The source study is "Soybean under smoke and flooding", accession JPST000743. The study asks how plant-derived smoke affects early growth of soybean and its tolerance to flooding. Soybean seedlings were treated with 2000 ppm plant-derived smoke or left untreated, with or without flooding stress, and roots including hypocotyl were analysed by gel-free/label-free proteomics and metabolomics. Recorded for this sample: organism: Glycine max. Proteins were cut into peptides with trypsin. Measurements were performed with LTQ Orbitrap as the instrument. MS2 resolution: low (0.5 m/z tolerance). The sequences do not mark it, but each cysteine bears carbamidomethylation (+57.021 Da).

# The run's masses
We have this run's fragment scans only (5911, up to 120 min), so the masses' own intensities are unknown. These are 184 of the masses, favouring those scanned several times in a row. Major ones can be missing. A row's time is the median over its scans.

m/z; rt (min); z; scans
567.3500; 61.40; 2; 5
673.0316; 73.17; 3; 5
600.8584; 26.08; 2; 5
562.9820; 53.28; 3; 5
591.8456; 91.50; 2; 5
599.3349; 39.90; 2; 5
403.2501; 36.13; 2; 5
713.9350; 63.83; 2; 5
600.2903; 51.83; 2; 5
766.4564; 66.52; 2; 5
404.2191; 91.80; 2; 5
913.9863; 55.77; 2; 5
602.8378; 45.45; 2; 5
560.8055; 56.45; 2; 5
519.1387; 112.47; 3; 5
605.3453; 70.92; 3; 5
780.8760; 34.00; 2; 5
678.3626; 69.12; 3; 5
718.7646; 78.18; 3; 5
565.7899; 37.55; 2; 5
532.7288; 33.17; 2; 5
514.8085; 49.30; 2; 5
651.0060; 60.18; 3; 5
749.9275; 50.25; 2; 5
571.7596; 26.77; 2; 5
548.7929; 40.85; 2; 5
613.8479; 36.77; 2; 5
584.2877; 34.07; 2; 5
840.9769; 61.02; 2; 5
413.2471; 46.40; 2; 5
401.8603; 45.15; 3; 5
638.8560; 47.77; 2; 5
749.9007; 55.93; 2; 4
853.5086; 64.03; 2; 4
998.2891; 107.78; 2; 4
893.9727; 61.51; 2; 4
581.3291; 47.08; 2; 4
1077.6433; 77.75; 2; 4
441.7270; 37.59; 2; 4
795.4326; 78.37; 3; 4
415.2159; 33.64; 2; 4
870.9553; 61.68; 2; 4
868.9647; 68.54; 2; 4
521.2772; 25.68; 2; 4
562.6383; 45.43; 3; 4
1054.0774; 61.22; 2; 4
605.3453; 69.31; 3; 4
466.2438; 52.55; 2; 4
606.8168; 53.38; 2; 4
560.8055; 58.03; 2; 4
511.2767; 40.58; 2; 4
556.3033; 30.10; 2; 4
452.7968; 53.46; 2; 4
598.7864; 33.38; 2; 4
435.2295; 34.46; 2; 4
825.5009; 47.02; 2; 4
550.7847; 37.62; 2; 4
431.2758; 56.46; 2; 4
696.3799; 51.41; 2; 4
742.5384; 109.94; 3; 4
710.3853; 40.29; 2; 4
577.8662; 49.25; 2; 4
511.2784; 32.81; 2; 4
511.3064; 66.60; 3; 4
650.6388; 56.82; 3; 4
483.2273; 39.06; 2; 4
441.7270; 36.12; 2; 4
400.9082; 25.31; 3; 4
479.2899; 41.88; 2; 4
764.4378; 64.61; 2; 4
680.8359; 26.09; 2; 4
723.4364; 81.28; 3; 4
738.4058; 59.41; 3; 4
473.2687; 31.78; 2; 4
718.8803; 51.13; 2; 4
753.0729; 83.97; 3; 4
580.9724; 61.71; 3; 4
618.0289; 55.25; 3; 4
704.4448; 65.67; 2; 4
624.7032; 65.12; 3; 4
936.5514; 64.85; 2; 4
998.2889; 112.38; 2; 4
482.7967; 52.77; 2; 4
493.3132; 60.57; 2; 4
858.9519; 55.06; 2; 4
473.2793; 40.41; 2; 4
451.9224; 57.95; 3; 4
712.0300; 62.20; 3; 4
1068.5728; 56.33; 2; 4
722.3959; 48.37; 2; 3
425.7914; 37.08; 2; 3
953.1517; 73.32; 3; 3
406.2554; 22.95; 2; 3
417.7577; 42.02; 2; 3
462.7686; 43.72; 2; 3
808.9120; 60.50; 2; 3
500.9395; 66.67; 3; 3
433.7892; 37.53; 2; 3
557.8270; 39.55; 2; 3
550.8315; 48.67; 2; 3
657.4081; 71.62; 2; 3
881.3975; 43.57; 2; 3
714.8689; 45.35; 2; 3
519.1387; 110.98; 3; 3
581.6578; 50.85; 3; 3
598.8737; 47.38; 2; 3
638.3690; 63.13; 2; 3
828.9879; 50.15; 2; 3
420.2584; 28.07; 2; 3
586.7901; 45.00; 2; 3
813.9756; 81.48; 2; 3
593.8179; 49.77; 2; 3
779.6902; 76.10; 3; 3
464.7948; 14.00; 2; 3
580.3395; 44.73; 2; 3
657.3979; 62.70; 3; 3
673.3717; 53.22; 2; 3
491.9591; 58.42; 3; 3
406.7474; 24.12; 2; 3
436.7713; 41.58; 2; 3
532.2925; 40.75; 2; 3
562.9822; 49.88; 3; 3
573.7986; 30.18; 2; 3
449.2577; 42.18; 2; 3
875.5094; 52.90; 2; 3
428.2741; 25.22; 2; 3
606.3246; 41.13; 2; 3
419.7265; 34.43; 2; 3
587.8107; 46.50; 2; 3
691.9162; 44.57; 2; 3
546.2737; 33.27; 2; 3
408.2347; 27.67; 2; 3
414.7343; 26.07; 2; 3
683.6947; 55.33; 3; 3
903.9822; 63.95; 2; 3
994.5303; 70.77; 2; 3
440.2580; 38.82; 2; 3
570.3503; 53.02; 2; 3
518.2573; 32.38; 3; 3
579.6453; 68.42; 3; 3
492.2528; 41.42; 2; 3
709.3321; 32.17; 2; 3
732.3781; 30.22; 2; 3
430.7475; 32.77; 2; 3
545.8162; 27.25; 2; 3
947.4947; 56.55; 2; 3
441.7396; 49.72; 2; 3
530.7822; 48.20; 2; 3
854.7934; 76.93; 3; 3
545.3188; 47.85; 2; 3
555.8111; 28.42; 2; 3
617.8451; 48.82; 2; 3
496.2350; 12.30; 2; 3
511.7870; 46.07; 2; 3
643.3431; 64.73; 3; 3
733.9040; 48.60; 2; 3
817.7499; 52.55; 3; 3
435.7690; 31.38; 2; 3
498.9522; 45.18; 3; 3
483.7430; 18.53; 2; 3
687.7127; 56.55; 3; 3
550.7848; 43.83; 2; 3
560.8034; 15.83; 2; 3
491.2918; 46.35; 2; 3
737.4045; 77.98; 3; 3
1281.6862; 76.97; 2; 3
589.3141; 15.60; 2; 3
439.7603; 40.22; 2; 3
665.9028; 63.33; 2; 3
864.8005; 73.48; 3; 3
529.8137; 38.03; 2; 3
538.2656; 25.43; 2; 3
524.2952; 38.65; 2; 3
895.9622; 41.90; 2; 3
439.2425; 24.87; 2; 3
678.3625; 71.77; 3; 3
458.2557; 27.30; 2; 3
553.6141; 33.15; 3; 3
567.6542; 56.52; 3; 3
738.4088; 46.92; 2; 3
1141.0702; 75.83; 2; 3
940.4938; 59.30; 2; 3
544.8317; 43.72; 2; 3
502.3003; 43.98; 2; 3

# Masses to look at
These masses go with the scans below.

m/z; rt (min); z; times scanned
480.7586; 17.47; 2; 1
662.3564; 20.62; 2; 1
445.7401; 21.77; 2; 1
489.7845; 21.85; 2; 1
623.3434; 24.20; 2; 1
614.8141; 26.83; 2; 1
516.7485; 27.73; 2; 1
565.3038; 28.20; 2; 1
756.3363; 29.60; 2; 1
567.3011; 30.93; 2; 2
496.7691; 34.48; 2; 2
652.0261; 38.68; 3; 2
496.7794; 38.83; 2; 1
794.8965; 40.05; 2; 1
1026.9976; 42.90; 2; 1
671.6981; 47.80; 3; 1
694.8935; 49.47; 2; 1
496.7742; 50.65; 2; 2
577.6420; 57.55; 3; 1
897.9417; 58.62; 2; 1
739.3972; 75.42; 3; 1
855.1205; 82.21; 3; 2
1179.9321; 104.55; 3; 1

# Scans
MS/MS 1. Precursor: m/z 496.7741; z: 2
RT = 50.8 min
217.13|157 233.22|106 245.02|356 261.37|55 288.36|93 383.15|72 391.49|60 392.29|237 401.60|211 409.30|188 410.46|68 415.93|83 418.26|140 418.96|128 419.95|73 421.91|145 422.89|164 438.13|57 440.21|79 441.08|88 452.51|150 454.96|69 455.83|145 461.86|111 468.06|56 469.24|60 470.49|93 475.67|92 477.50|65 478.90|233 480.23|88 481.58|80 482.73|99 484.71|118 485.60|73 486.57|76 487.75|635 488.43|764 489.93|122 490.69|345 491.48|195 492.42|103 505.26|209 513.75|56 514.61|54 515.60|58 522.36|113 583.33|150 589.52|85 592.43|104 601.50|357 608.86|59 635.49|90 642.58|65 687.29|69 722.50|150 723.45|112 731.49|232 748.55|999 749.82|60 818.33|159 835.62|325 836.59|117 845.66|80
Best match: DEFLSLLR, secure, 99%
Labelled peaks: 288.36 y2, 488.43 y4, 601.50 y5, 748.55 y6, 392.29 b3, 505.26 b4, 592.43 b5, 818.33 b7, 731.49 y6-NH3, 687.29 b6-H2O, 217.13 a2, 245.02 b2 or y4++, 487.75 prec-H2O++

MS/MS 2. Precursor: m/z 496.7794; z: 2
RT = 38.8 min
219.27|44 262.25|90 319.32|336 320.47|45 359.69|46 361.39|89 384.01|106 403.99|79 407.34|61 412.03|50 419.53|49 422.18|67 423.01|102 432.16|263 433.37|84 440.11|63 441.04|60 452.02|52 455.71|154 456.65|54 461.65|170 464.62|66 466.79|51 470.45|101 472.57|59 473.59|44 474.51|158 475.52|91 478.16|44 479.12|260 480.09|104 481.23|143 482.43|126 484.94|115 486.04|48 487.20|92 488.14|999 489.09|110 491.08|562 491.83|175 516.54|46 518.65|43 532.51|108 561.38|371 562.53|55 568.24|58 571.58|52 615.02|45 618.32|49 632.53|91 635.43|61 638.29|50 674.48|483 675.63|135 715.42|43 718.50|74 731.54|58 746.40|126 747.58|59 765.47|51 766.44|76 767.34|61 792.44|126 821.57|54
Best match: NGFISLVSR, secure, 99%
Labelled peaks: 262.25 y2, 361.39 y3, 474.51 y4, 561.38 y5, 674.48 y6, 821.57 y7, 319.32 b3, 432.16 b4, 632.53 b6, 731.54 b7, 488.14 prec-H2O++, 562.53 y5 isotope, 675.63 y6 isotope

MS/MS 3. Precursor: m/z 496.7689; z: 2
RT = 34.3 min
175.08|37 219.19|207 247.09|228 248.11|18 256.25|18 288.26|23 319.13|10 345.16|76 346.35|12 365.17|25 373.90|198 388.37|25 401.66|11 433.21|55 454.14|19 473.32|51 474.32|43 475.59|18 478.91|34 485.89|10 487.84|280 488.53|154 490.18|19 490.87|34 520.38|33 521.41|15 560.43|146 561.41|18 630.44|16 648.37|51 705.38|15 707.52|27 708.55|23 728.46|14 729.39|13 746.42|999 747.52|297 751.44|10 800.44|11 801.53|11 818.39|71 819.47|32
Best match: FVWSQGIR, secure, 99%
Labelled peaks: 175.08 y1, 288.26 y2, 345.16 y3, 473.32 y4, 560.43 y5, 746.42 y6, 373.90 y6++, 247.09 b2, 433.21 b3, 520.38 b4, 648.37 b5, 818.39 b7, 219.19 a2, 487.84 prec-H2O++, 521.41 b4 isotope, 561.41 y5 isotope, 747.52 y6 isotope, 819.47 b7 isotope

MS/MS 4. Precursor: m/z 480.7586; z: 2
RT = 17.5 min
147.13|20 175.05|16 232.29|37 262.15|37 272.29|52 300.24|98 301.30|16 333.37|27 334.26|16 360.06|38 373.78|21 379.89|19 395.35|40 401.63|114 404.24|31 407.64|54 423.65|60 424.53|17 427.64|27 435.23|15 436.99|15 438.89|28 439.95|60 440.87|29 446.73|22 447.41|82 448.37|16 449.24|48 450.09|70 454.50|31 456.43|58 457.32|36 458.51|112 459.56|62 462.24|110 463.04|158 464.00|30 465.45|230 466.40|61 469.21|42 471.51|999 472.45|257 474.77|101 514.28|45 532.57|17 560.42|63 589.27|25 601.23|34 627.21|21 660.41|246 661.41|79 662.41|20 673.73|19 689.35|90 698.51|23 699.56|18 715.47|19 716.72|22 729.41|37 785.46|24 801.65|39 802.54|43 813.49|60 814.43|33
Best match: SAIELSQGR, secure, 99%
Labelled peaks: 232.29 y2, 447.41 y4, 560.42 y5, 689.35 y6, 802.54 y7, 272.29 b3, 514.28 b5, 729.41 b7, 401.63 y7++ or b4, 471.51 prec-H2O++, 448.37 y4 isotope

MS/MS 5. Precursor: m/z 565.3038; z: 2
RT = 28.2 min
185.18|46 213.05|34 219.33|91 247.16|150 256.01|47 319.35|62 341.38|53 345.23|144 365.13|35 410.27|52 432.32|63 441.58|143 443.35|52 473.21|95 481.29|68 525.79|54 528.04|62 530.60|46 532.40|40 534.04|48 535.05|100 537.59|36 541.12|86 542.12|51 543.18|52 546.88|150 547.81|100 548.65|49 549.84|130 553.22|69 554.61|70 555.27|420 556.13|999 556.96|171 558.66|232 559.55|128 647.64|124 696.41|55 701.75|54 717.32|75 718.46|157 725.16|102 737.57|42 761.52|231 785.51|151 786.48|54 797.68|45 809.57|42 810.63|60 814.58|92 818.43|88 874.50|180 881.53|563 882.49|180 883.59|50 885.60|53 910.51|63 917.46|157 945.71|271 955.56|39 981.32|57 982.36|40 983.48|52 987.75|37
Best match: IAAINEAGGWK, uncertain, 50%; IAALNEAGGWK, uncertain, 50%
These differ only by I and L, which have the same mass.
Labelled peaks for the leading candidate: 647.64 y6, 761.52 y7, 874.50 y8, 945.71 y9, 185.18 b2, 797.68 b9, 341.38 a4, 556.13 prec-H2O++

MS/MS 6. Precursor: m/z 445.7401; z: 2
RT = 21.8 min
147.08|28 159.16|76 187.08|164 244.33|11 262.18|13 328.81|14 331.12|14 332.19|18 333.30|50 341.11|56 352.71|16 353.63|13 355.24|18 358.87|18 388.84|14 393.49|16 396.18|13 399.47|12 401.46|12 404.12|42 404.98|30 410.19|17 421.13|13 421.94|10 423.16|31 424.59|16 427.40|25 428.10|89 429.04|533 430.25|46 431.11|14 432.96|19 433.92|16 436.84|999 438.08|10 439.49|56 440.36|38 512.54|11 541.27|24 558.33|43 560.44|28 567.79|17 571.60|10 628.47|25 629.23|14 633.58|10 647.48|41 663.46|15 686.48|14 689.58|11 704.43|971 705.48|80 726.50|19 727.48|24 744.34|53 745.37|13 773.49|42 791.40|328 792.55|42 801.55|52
Best match: VSGSNLWK, secure, 99%
Labelled peaks: 147.08 y1, 333.30 y2, 560.44 y4, 647.48 y5, 704.43 y6, 791.40 y7, 187.08 b2, 558.33 b6, 744.34 b7, 773.49 y7-H2O, 427.40 b5-H2O, 428.10 b5-NH3, 541.27 b6-NH3, 727.48 b7-NH3, 436.84 prec-H2O++, 705.48 y6 isotope, 745.37 b7 isotope, 792.55 y7 isotope

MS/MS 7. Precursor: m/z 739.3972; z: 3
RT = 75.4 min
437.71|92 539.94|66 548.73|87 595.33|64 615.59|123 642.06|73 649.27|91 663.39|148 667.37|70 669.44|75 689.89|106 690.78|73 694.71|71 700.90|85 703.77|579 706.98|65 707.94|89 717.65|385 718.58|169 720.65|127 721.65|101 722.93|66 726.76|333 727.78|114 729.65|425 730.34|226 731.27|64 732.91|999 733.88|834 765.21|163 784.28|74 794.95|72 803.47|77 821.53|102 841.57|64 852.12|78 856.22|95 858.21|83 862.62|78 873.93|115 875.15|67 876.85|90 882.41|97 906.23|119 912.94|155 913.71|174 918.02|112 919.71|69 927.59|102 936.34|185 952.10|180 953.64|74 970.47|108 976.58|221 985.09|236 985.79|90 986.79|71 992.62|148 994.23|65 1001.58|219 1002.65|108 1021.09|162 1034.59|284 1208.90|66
Best match: LPAAIDDGFDTLLWLQTVAR isolated at M+1, uncertain, 50%
Labelled peaks: 615.59 b12++, 765.21 b14++, 821.53 b15++, 936.34 b17++, 985.79 b18++, 1021.09 b19++, 669.44 y6-H2O, 722.93 y12-H2O++, 882.41 b9-H2O, 976.58 b18-H2O++, 732.91 prec-H2O+++

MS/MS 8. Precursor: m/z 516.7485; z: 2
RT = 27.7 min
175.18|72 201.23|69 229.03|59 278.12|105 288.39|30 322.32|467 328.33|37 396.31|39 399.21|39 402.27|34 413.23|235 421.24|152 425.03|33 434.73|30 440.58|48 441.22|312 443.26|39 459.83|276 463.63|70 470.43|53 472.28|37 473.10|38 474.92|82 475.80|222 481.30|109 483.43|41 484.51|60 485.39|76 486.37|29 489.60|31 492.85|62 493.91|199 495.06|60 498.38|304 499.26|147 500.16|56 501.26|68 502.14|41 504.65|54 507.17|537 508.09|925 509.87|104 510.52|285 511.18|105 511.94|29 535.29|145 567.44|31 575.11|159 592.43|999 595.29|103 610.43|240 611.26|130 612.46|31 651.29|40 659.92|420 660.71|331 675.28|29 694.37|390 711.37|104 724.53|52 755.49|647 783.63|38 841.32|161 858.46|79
Best match: GGYYGNVFR, secure, 99%
Labelled peaks: 175.18 y1, 322.32 y2, 421.24 y3, 535.29 y4, 592.43 y5, 755.49 y6, 459.83 y7++, 278.12 b3, 441.22 b4, 498.38 b5, 711.37 b7, 858.46 b8, 595.29 b6-NH3, 694.37 b7-NH3, 841.32 b8-NH3, 413.23 a4, 508.09 prec-H2O++

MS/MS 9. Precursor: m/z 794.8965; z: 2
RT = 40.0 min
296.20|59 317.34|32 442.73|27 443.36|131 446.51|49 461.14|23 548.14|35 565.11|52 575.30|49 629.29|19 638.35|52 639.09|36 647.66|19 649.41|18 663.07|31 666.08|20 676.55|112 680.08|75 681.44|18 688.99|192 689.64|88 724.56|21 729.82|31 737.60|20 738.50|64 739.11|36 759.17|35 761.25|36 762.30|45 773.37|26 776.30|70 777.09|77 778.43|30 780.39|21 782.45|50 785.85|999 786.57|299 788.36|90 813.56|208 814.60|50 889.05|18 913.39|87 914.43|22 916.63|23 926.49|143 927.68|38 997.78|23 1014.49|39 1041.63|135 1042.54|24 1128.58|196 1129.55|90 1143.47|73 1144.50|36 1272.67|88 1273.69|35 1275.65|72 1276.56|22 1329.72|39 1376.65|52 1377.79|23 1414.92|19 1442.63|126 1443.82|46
Best match: [Acetyl]-AVTFSDLHTEEGIK, secure, 99%
Labelled peaks: 317.34 y3, 575.30 y5, 676.55 y6, 813.56 y7, 926.49 y8, 1041.63 y9, 1128.58 y10, 1275.65 y11, 638.35 y11++, 1376.65 y12, 688.99 y12++, 738.50 y13++, 461.14 b4, 548.14 b5, 776.30 b7, 913.39 b8, 1014.49 b9, 1143.47 b10, 1272.67 b11, 1329.72 b12, 1442.63 b13, 296.20 b3-H2O, 443.36 b4-H2O, 785.85 prec-H2O++, 814.60 y7 isotope, 914.43 b8 isotope, 927.68 y8 isotope, 1042.54 y9 isotope, 1129.55 y10 isotope, 1144.50 b10 isotope, 1273.69 b11 isotope, 1276.56 y11 isotope, 1377.79 y12 isotope, 1443.82 b13 isotope

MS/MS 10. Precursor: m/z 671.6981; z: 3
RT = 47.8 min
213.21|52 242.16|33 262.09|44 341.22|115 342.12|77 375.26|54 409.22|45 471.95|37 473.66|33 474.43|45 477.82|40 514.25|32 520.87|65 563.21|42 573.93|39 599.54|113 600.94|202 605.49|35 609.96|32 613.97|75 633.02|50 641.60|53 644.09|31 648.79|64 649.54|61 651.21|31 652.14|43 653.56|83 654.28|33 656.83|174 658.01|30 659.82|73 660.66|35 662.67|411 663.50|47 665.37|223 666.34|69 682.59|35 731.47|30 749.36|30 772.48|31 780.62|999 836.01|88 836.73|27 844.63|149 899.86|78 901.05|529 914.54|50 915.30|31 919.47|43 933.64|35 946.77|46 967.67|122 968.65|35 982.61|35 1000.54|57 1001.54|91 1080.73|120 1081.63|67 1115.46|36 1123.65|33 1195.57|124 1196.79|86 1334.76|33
Best match: LVLQPQGFAIPHYSDISK, probable, 90%
Labelled peaks: 1334.76 y12, 780.62 y14++, 844.63 y15++, 901.05 y16++, 600.94 y16+++, 213.21 b2, 477.82 b9++

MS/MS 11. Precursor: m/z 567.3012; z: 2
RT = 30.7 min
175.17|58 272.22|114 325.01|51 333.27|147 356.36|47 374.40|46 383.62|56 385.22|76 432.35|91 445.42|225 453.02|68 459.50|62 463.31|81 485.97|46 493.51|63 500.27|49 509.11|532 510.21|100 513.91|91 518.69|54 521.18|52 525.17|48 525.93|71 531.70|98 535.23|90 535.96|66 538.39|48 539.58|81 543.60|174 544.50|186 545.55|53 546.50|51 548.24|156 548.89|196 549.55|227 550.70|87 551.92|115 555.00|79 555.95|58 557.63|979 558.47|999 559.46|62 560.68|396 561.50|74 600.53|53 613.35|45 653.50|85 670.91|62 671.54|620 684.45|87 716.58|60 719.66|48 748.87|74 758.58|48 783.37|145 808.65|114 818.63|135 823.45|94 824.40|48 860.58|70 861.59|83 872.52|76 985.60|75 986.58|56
Best match: ESVFPAAVSAR, secure, 99%
Labelled peaks: 175.17 y1, 333.27 y3, 432.35 y4, 671.54 y7, 818.63 y8, 459.50 y9++, 463.31 b4, 653.50 y7-H2O, 445.42 b4-H2O, 613.35 b6-H2O, 684.45 b7-H2O, 860.58 a9, 558.47 prec-H2O++

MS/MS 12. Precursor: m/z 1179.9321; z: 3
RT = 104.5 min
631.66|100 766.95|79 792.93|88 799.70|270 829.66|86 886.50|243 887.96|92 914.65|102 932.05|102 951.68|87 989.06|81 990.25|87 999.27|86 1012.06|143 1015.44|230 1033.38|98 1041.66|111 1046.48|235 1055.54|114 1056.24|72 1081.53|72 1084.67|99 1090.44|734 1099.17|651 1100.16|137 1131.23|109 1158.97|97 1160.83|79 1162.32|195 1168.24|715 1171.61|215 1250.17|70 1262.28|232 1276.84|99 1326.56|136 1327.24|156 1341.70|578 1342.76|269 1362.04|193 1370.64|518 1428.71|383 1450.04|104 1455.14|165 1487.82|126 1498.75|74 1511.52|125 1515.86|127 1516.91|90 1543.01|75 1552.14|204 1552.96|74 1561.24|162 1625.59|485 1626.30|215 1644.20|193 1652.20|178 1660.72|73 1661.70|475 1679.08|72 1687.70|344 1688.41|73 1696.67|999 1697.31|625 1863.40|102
Best match: WTPVHTVESIVLSIISM[Oxidation]LSSPNDESPANVEAAK, probable, 90%
Labelled peaks: 886.50 y9, 1015.44 y10, 1341.70 y13, 1428.71 y14, 1515.86 y15, 932.05 y18++, 1626.30 y31++, 1012.06 b18++, 1055.54 b19++, 1099.17 b20++, 1262.28 b23++, 1326.56 b24++, 1370.64 b25++, 1511.52 b28++, 1561.24 b29++, 1625.59 b30++, 1660.72 b31++, 1696.67 b32++, 1498.75 y15-NH3, 1342.76 y13 isotope, 1516.91 y15 isotope

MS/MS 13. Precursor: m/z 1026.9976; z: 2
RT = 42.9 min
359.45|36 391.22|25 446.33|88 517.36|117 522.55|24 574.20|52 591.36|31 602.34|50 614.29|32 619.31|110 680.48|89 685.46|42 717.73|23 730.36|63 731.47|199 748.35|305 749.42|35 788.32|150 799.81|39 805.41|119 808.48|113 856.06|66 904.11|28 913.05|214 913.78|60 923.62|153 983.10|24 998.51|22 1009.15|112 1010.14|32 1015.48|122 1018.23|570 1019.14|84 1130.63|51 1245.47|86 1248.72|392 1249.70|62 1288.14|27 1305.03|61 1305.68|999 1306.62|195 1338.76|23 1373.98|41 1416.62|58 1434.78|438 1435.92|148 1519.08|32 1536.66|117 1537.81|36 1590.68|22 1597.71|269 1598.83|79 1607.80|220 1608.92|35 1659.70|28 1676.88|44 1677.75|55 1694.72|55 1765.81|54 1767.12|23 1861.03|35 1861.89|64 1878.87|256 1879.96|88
Best match: VENLYEGPLDDQYASAIR, secure, 99%
Labelled peaks: 359.45 y3, 446.33 y4, 517.36 y5, 680.48 y6, 808.48 y7, 923.62 y8, 1248.72 y11, 1305.68 y12, 1434.78 y13, 1597.71 y14, 856.06 y15++, 913.05 y16++, 619.31 b5, 748.35 b6, 805.41 b7, 1015.48 b9, 1130.63 b10, 1245.47 b11, 1536.66 b13, 1607.80 b14, 1694.72 b15, 1765.81 b16, 1878.87 b17, 1416.62 y13-H2O, 904.11 y16-H2O++, 602.34 b5-NH3, 730.36 b6-H2O, 731.47 b6-NH3, 788.32 b7-NH3, 998.51 b9-NH3, 1590.68 b14-NH3, 1676.88 b15-H2O, 1677.75 b15-NH3, 1861.03 b17-H2O, 1861.89 b17-NH3, 591.36 a5, 1018.23 prec-H2O++, 749.42 b6 isotope, 1249.70 y11 isotope, 1306.62 y12 isotope, 1435.92 y13 isotope, 1537.81 b13 isotope, 1598.83 y14 isotope, 1608.92 b14 isotope, 1879.96 b17 isotope

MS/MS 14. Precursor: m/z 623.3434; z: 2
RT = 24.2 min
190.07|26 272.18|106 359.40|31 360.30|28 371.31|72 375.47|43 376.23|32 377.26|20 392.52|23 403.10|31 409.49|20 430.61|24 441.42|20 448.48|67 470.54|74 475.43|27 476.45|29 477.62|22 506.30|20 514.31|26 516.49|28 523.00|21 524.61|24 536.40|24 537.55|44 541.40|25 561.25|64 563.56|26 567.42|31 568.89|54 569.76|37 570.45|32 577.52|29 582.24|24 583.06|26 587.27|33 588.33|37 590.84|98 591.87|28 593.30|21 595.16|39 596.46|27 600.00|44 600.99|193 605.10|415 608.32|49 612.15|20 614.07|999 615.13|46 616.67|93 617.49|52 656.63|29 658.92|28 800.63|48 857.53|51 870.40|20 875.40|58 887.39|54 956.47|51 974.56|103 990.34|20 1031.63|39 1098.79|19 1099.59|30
Best match: TLGSSGSSVVVPR, secure, 99%
Labelled peaks: 371.31 y3, 800.63 y8, 1031.63 y11, 875.40 b10, 857.53 b10-H2O, 272.18 y2 or b3, 974.56 y10 or b11, 614.07 prec-H2O++

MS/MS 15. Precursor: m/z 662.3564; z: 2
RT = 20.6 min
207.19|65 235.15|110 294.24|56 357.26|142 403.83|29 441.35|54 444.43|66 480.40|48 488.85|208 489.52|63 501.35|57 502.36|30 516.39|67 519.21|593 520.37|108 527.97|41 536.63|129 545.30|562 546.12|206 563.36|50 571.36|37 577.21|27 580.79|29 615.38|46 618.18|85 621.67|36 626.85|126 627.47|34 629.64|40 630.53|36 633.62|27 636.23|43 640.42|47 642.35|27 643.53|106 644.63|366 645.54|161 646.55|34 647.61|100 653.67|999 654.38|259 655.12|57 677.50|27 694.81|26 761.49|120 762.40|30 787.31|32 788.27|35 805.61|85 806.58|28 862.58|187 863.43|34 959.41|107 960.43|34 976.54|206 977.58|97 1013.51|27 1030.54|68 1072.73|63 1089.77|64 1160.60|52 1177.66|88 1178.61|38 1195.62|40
Best match: AYLNTNKPQFK, secure, 99%
Labelled peaks: 294.24 y2, 519.21 y4, 647.61 y5, 761.49 y6, 862.58 y7, 976.54 y8, 488.85 y8++, 1089.77 y9, 626.85 y10++, 235.15 b2, 563.36 b5, 677.50 b6, 805.61 b7, 1030.54 b9, 1177.66 b10, 501.35 y4-H2O, 1013.51 b9-NH3, 1160.60 b10-NH3, 207.19 a2, 545.30 b5-H2O or y9++, 653.67 prec-H2O++, 520.37 y4 isotope, 762.40 y6 isotope, 806.58 b7 isotope, 863.43 y7 isotope, 977.58 y8 isotope, 1178.61 b10 isotope

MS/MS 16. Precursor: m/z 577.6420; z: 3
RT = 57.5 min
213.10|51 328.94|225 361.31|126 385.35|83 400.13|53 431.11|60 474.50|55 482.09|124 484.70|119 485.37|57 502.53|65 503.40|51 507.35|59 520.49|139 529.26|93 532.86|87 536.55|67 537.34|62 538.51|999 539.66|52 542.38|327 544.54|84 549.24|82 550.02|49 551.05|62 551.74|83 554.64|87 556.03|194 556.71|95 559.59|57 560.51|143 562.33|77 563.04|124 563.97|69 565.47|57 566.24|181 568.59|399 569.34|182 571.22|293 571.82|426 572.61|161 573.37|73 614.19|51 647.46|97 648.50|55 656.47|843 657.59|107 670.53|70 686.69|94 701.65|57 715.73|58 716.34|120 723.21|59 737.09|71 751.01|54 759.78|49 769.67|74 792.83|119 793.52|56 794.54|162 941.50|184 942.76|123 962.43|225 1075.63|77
Best match: NWVFTDQALPADLIK, secure, 99%
Labelled peaks: 656.47 y6, 328.94 y6++, 769.67 y7, 385.35 y7++, 484.70 y9++, 542.38 y10++, 716.34 y13++, 400.13 b3, 962.43 b8, 482.09 b8++, 1075.63 b9, 538.51 b9++, 792.83 b14++, 529.26 b4-H2O or b9-H2O++, 571.82 prec-H2O+++, 657.59 y6 isotope

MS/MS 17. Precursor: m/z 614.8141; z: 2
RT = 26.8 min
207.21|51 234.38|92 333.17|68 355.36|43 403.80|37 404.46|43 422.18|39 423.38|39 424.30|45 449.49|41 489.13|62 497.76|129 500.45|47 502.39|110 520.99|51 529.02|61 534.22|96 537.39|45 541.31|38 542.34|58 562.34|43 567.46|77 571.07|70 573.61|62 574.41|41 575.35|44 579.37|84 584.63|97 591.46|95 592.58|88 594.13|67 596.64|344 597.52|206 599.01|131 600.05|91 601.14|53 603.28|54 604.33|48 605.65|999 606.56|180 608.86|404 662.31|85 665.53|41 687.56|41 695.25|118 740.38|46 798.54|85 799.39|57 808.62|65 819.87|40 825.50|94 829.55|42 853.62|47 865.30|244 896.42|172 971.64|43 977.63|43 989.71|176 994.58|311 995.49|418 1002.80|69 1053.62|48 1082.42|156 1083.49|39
Best match: AYEGLQYAVSK, secure, 99%
Labelled peaks: 234.38 y2, 333.17 y3, 567.46 y5, 695.25 y6, 865.30 y8, 994.58 y9, 497.76 y9++, 579.37 y10++, 534.22 b5, 662.31 b6, 825.50 b7, 896.42 b8, 995.49 b9, 1082.42 b10, 207.21 a2, 605.65 prec-H2O++, 1083.49 b10 isotope

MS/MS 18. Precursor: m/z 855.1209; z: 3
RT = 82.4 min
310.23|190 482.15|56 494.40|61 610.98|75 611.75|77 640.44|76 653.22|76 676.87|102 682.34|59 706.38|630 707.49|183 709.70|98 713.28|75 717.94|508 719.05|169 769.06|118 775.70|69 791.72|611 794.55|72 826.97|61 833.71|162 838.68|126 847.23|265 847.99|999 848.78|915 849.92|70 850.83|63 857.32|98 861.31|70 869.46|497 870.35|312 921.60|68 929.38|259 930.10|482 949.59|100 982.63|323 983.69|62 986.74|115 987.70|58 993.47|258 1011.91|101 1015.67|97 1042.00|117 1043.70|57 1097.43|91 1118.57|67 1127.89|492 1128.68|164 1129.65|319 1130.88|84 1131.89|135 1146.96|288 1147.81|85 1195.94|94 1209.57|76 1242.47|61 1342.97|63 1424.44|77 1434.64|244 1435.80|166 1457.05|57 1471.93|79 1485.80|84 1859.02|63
Best match: N[Deamidated]GVPIGTPTPLSWLFIYPEGIYK, favoured, 75%
Labelled peaks: 310.23 y2, 706.38 y6, 869.46 y7, 982.63 y8, 1129.65 y9, 1042.00 y18++, 1146.96 y20++, 640.44 b7, 717.94 b14++, 791.72 b15++, 847.99 b16++, 929.38 b17++, 1127.89 b21++, 707.49 y6 isotope, 870.35 y7 isotope, 983.69 y8 isotope

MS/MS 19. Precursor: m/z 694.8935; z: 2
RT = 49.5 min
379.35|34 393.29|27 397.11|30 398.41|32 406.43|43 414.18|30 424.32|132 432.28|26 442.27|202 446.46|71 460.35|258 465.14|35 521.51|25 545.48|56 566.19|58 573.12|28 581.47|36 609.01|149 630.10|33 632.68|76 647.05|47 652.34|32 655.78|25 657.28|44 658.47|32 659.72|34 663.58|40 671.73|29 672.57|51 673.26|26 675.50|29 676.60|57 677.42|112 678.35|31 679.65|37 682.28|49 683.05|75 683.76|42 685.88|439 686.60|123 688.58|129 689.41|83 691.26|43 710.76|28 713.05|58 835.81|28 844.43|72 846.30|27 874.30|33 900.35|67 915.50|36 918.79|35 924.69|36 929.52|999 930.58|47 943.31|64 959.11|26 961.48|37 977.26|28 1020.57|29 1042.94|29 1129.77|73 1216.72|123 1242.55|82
Best match: TASSLPSSLVLWK, secure, 99%
Labelled peaks: 446.46 y3, 545.48 y4, 929.52 y8, 1129.77 y10, 1216.72 y11, 609.01 y11++, 460.35 b5, 844.43 b9, 1242.55 b12, 442.27 b5-H2O, 432.28 a5, 685.88 prec-H2O++, 930.58 y8 isotope

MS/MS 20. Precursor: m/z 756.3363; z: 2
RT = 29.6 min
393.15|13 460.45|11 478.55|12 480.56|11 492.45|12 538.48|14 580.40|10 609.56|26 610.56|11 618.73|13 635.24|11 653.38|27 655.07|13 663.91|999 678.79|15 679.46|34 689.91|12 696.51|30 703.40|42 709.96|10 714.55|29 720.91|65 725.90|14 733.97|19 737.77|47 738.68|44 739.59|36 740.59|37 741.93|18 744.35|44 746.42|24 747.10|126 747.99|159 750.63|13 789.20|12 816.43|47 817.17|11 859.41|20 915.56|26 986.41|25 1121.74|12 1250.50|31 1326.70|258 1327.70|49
Best match: GQPENAVYDFEDK, secure, 99%
Labelled peaks: 653.38 y5, 816.43 y6, 915.56 y7, 986.41 y8, 1326.70 y11, 663.91 y11++, 696.51 b7, 859.41 b8, 1250.50 b11, 679.46 b7-NH3, 747.10 prec-H2O++, 1327.70 y11 isotope

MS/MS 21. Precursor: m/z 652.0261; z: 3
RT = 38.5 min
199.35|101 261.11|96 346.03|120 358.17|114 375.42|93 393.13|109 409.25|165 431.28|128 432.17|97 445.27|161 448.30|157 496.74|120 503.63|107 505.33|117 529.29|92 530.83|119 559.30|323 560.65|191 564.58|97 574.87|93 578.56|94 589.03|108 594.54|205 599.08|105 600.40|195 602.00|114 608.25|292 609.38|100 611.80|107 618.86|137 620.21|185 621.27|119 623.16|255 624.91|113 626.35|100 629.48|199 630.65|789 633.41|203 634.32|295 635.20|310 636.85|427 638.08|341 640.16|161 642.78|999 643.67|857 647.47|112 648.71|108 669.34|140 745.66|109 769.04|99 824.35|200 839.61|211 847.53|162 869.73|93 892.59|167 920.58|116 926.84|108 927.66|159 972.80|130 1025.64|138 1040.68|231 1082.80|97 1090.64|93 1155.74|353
Best match: unassigned

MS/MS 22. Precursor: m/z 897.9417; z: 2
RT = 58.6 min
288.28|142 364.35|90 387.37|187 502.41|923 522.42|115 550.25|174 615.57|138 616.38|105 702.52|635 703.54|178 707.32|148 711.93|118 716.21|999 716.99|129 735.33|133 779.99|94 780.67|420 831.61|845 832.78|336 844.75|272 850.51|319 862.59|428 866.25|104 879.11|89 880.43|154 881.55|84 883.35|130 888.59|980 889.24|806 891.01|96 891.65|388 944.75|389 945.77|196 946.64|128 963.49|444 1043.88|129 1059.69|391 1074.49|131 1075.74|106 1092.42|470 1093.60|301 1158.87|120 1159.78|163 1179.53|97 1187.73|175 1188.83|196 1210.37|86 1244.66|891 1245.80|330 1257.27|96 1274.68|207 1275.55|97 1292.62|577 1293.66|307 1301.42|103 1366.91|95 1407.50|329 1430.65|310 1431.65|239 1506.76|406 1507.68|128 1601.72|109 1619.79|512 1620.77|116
Best match: SFEWGQDIESLDVLR isolated at M+1, secure, 99%
Labelled peaks: 288.28 y2, 387.37 y3, 502.41 y4, 615.57 y5, 702.52 y6, 831.61 y7, 944.75 y8, 1059.69 y9, 1187.73 y10, 1244.66 y11, 1430.65 y12, 716.21 y12++, 780.67 y13++, 364.35 b3, 550.25 b4, 735.33 b6, 850.51 b7, 963.49 b8, 1092.42 b9, 1179.53 b10, 1292.62 b11, 1407.50 b12, 1506.76 b13, 1619.79 b14, 1074.49 b9-H2O, 1274.68 b11-H2O, 1601.72 b14-H2O, 522.42 a4, 707.32 a6, 888.59 prec-H2O++, 703.54 y6 isotope, 832.78 y7 isotope, 945.77 y8 isotope, 1093.60 b9 isotope, 1245.80 y11 isotope, 1275.55 b11-H2O isotope, 1293.66 b11 isotope, 1431.65 y12 isotope, 1507.68 b13 isotope, 1620.77 b14 isotope

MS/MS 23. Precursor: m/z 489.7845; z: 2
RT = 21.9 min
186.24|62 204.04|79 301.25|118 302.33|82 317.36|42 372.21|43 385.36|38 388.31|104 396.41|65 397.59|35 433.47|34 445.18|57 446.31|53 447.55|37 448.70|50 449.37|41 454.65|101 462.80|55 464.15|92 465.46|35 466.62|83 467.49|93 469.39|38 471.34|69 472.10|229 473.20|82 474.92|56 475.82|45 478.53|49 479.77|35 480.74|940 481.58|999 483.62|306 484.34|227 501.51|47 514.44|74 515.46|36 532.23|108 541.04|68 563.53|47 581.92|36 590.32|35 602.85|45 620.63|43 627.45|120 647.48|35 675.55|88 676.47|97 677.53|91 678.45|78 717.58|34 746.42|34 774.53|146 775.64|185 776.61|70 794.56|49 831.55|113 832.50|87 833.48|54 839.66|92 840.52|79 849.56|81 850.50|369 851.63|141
Best match: KGDTIFIGK, secure, 99%
Labelled peaks: 204.04 y2, 317.36 y3, 464.15 y4, 850.50 y8, 301.25 b3, 775.64 b7, 388.31 b7++ or y7-H2O++, 480.74 prec-H2O++, 776.61 b7 isotope, 851.63 y8 isotope

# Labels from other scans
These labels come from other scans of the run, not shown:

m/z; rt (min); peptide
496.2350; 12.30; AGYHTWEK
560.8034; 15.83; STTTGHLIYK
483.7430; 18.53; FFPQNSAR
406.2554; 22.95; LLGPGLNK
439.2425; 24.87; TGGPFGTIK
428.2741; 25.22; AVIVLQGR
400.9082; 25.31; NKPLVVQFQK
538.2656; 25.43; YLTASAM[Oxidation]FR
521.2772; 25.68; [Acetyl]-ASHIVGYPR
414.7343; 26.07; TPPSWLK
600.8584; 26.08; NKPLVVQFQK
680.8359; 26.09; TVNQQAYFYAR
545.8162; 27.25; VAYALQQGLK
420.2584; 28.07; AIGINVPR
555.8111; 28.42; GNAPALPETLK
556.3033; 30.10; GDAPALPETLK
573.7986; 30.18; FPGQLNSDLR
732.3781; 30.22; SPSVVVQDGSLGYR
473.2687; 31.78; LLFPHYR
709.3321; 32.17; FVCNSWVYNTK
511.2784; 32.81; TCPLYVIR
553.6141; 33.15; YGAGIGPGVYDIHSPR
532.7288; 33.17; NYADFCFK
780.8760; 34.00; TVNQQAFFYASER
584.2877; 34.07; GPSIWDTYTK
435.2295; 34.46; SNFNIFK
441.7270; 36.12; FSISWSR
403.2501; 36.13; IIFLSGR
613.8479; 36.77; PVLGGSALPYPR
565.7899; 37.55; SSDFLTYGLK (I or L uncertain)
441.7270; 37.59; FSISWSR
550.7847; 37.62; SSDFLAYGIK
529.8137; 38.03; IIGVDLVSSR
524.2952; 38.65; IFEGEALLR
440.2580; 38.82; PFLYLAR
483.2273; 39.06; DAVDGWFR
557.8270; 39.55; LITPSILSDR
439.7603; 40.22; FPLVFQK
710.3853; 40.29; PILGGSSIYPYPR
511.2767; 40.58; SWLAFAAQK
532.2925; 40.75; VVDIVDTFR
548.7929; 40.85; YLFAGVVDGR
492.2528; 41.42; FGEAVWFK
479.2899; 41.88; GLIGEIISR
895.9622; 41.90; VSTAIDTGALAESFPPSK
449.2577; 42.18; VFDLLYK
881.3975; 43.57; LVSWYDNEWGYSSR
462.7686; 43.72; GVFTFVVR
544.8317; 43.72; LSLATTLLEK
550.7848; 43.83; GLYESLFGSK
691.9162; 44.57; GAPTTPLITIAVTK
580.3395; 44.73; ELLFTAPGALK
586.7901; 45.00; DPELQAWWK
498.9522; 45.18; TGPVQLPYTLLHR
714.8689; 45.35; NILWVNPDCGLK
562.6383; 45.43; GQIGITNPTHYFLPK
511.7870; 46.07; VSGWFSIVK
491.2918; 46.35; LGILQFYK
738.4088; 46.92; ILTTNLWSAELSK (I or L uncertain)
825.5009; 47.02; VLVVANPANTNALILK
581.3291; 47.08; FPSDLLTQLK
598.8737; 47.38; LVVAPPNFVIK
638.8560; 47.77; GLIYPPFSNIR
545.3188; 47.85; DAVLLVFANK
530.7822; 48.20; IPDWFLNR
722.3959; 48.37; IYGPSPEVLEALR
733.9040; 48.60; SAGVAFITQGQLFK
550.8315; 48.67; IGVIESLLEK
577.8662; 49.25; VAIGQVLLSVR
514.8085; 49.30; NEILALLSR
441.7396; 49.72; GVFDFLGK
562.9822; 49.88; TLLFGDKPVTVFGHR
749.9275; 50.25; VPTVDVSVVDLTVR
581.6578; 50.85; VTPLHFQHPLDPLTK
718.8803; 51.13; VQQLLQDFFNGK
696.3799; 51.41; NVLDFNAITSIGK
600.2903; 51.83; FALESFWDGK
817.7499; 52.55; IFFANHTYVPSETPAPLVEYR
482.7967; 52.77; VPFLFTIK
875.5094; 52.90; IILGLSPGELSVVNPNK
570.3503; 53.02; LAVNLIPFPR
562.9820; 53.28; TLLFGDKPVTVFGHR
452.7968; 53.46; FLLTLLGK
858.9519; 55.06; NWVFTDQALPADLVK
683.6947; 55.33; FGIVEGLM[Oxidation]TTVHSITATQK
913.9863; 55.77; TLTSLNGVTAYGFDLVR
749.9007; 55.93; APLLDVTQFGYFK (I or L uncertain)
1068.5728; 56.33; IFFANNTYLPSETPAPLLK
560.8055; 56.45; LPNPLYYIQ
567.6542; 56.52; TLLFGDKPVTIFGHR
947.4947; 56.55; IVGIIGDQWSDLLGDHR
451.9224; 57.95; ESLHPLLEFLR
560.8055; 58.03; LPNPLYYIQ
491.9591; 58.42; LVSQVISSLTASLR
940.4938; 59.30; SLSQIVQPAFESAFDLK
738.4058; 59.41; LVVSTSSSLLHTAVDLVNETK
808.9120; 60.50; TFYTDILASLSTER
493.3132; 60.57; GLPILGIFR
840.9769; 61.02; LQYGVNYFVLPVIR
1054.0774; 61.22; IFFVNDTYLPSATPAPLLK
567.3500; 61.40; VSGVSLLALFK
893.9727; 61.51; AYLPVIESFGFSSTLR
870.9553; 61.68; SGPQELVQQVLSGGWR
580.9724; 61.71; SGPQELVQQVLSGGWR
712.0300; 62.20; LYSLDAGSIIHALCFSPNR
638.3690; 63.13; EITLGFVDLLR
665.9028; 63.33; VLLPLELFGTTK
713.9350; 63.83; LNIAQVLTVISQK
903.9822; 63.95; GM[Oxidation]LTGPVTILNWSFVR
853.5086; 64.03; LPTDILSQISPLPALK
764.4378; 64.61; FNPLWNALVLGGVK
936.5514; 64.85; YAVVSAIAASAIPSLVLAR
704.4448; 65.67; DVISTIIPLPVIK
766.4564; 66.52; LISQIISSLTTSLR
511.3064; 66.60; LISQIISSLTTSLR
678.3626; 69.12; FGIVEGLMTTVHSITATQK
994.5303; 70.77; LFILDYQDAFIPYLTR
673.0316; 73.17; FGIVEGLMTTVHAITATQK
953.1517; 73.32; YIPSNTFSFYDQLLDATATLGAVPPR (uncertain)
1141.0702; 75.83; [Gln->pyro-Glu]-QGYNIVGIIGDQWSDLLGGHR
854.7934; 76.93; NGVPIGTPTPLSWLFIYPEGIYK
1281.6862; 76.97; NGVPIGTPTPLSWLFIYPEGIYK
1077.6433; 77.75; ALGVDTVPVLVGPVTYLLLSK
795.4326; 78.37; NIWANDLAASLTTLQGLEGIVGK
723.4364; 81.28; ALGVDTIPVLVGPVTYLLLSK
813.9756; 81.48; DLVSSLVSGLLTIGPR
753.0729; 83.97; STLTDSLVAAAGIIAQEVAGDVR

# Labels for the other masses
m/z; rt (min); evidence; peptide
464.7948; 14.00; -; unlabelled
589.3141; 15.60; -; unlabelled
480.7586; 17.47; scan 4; SAIELSQGR
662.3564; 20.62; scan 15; AYLNTNKPQFK
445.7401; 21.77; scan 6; VSGSNLWK
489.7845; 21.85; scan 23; KGDTIFIGK
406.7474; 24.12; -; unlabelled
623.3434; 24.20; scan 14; TLGSSGSSVVVPR
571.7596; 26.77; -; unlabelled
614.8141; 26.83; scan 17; AYEGLQYAVSK
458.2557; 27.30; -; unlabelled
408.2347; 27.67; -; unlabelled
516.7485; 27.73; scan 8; GGYYGNVFR
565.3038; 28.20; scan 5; IAAINEAGGWK (I or L uncertain)
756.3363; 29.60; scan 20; GQPENAVYDFEDK
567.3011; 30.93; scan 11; ESVFPAAVSAR
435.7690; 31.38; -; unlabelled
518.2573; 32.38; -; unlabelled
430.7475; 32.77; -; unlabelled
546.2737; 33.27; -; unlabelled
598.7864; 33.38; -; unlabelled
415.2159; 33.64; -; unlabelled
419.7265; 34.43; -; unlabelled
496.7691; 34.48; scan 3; FVWSQGIR
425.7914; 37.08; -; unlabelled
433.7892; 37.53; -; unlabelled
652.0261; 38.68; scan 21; unlabelled
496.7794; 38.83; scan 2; NGFISLVSR
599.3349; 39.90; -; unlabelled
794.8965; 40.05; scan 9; [Acetyl]-AVTFSDLHTEEGIK
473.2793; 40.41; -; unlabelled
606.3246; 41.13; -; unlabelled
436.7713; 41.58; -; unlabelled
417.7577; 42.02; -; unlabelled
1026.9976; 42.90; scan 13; VENLYEGPLDDQYASAIR
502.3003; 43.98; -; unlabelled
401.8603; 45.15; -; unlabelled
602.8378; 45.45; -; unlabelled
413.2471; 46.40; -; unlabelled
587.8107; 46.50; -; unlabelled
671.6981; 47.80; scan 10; LVLQPQGFAIPHYSDISK
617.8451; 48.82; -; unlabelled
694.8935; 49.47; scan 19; TASSLPSSLVLWK
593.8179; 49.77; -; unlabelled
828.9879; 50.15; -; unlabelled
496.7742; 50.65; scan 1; DEFLSLLR
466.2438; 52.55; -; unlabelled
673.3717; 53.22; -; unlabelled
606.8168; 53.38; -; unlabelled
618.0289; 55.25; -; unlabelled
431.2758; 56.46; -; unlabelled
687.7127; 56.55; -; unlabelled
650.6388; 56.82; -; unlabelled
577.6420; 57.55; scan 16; NWVFTDQALPADLIK
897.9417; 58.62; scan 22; SFEWGQDIESLDVLR isolated at M+1
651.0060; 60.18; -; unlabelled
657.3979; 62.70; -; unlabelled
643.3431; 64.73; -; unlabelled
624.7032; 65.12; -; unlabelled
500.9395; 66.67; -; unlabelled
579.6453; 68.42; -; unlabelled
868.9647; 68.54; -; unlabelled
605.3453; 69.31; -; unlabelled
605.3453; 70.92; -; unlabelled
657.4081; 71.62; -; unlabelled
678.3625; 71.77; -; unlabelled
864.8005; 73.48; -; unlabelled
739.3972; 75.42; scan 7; LPAAIDDGFDTLLWLQTVAR isolated at M+1 (uncertain)
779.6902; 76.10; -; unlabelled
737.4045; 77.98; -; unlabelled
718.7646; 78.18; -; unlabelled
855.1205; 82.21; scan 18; N[Deamidated]GVPIGTPTPLSWLFIYPEGIYK (uncertain)
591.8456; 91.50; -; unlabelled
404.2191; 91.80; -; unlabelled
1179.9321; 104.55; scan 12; WTPVHTVESIVLSIISM[Oxidation]LSSPNDESPANVEAAK
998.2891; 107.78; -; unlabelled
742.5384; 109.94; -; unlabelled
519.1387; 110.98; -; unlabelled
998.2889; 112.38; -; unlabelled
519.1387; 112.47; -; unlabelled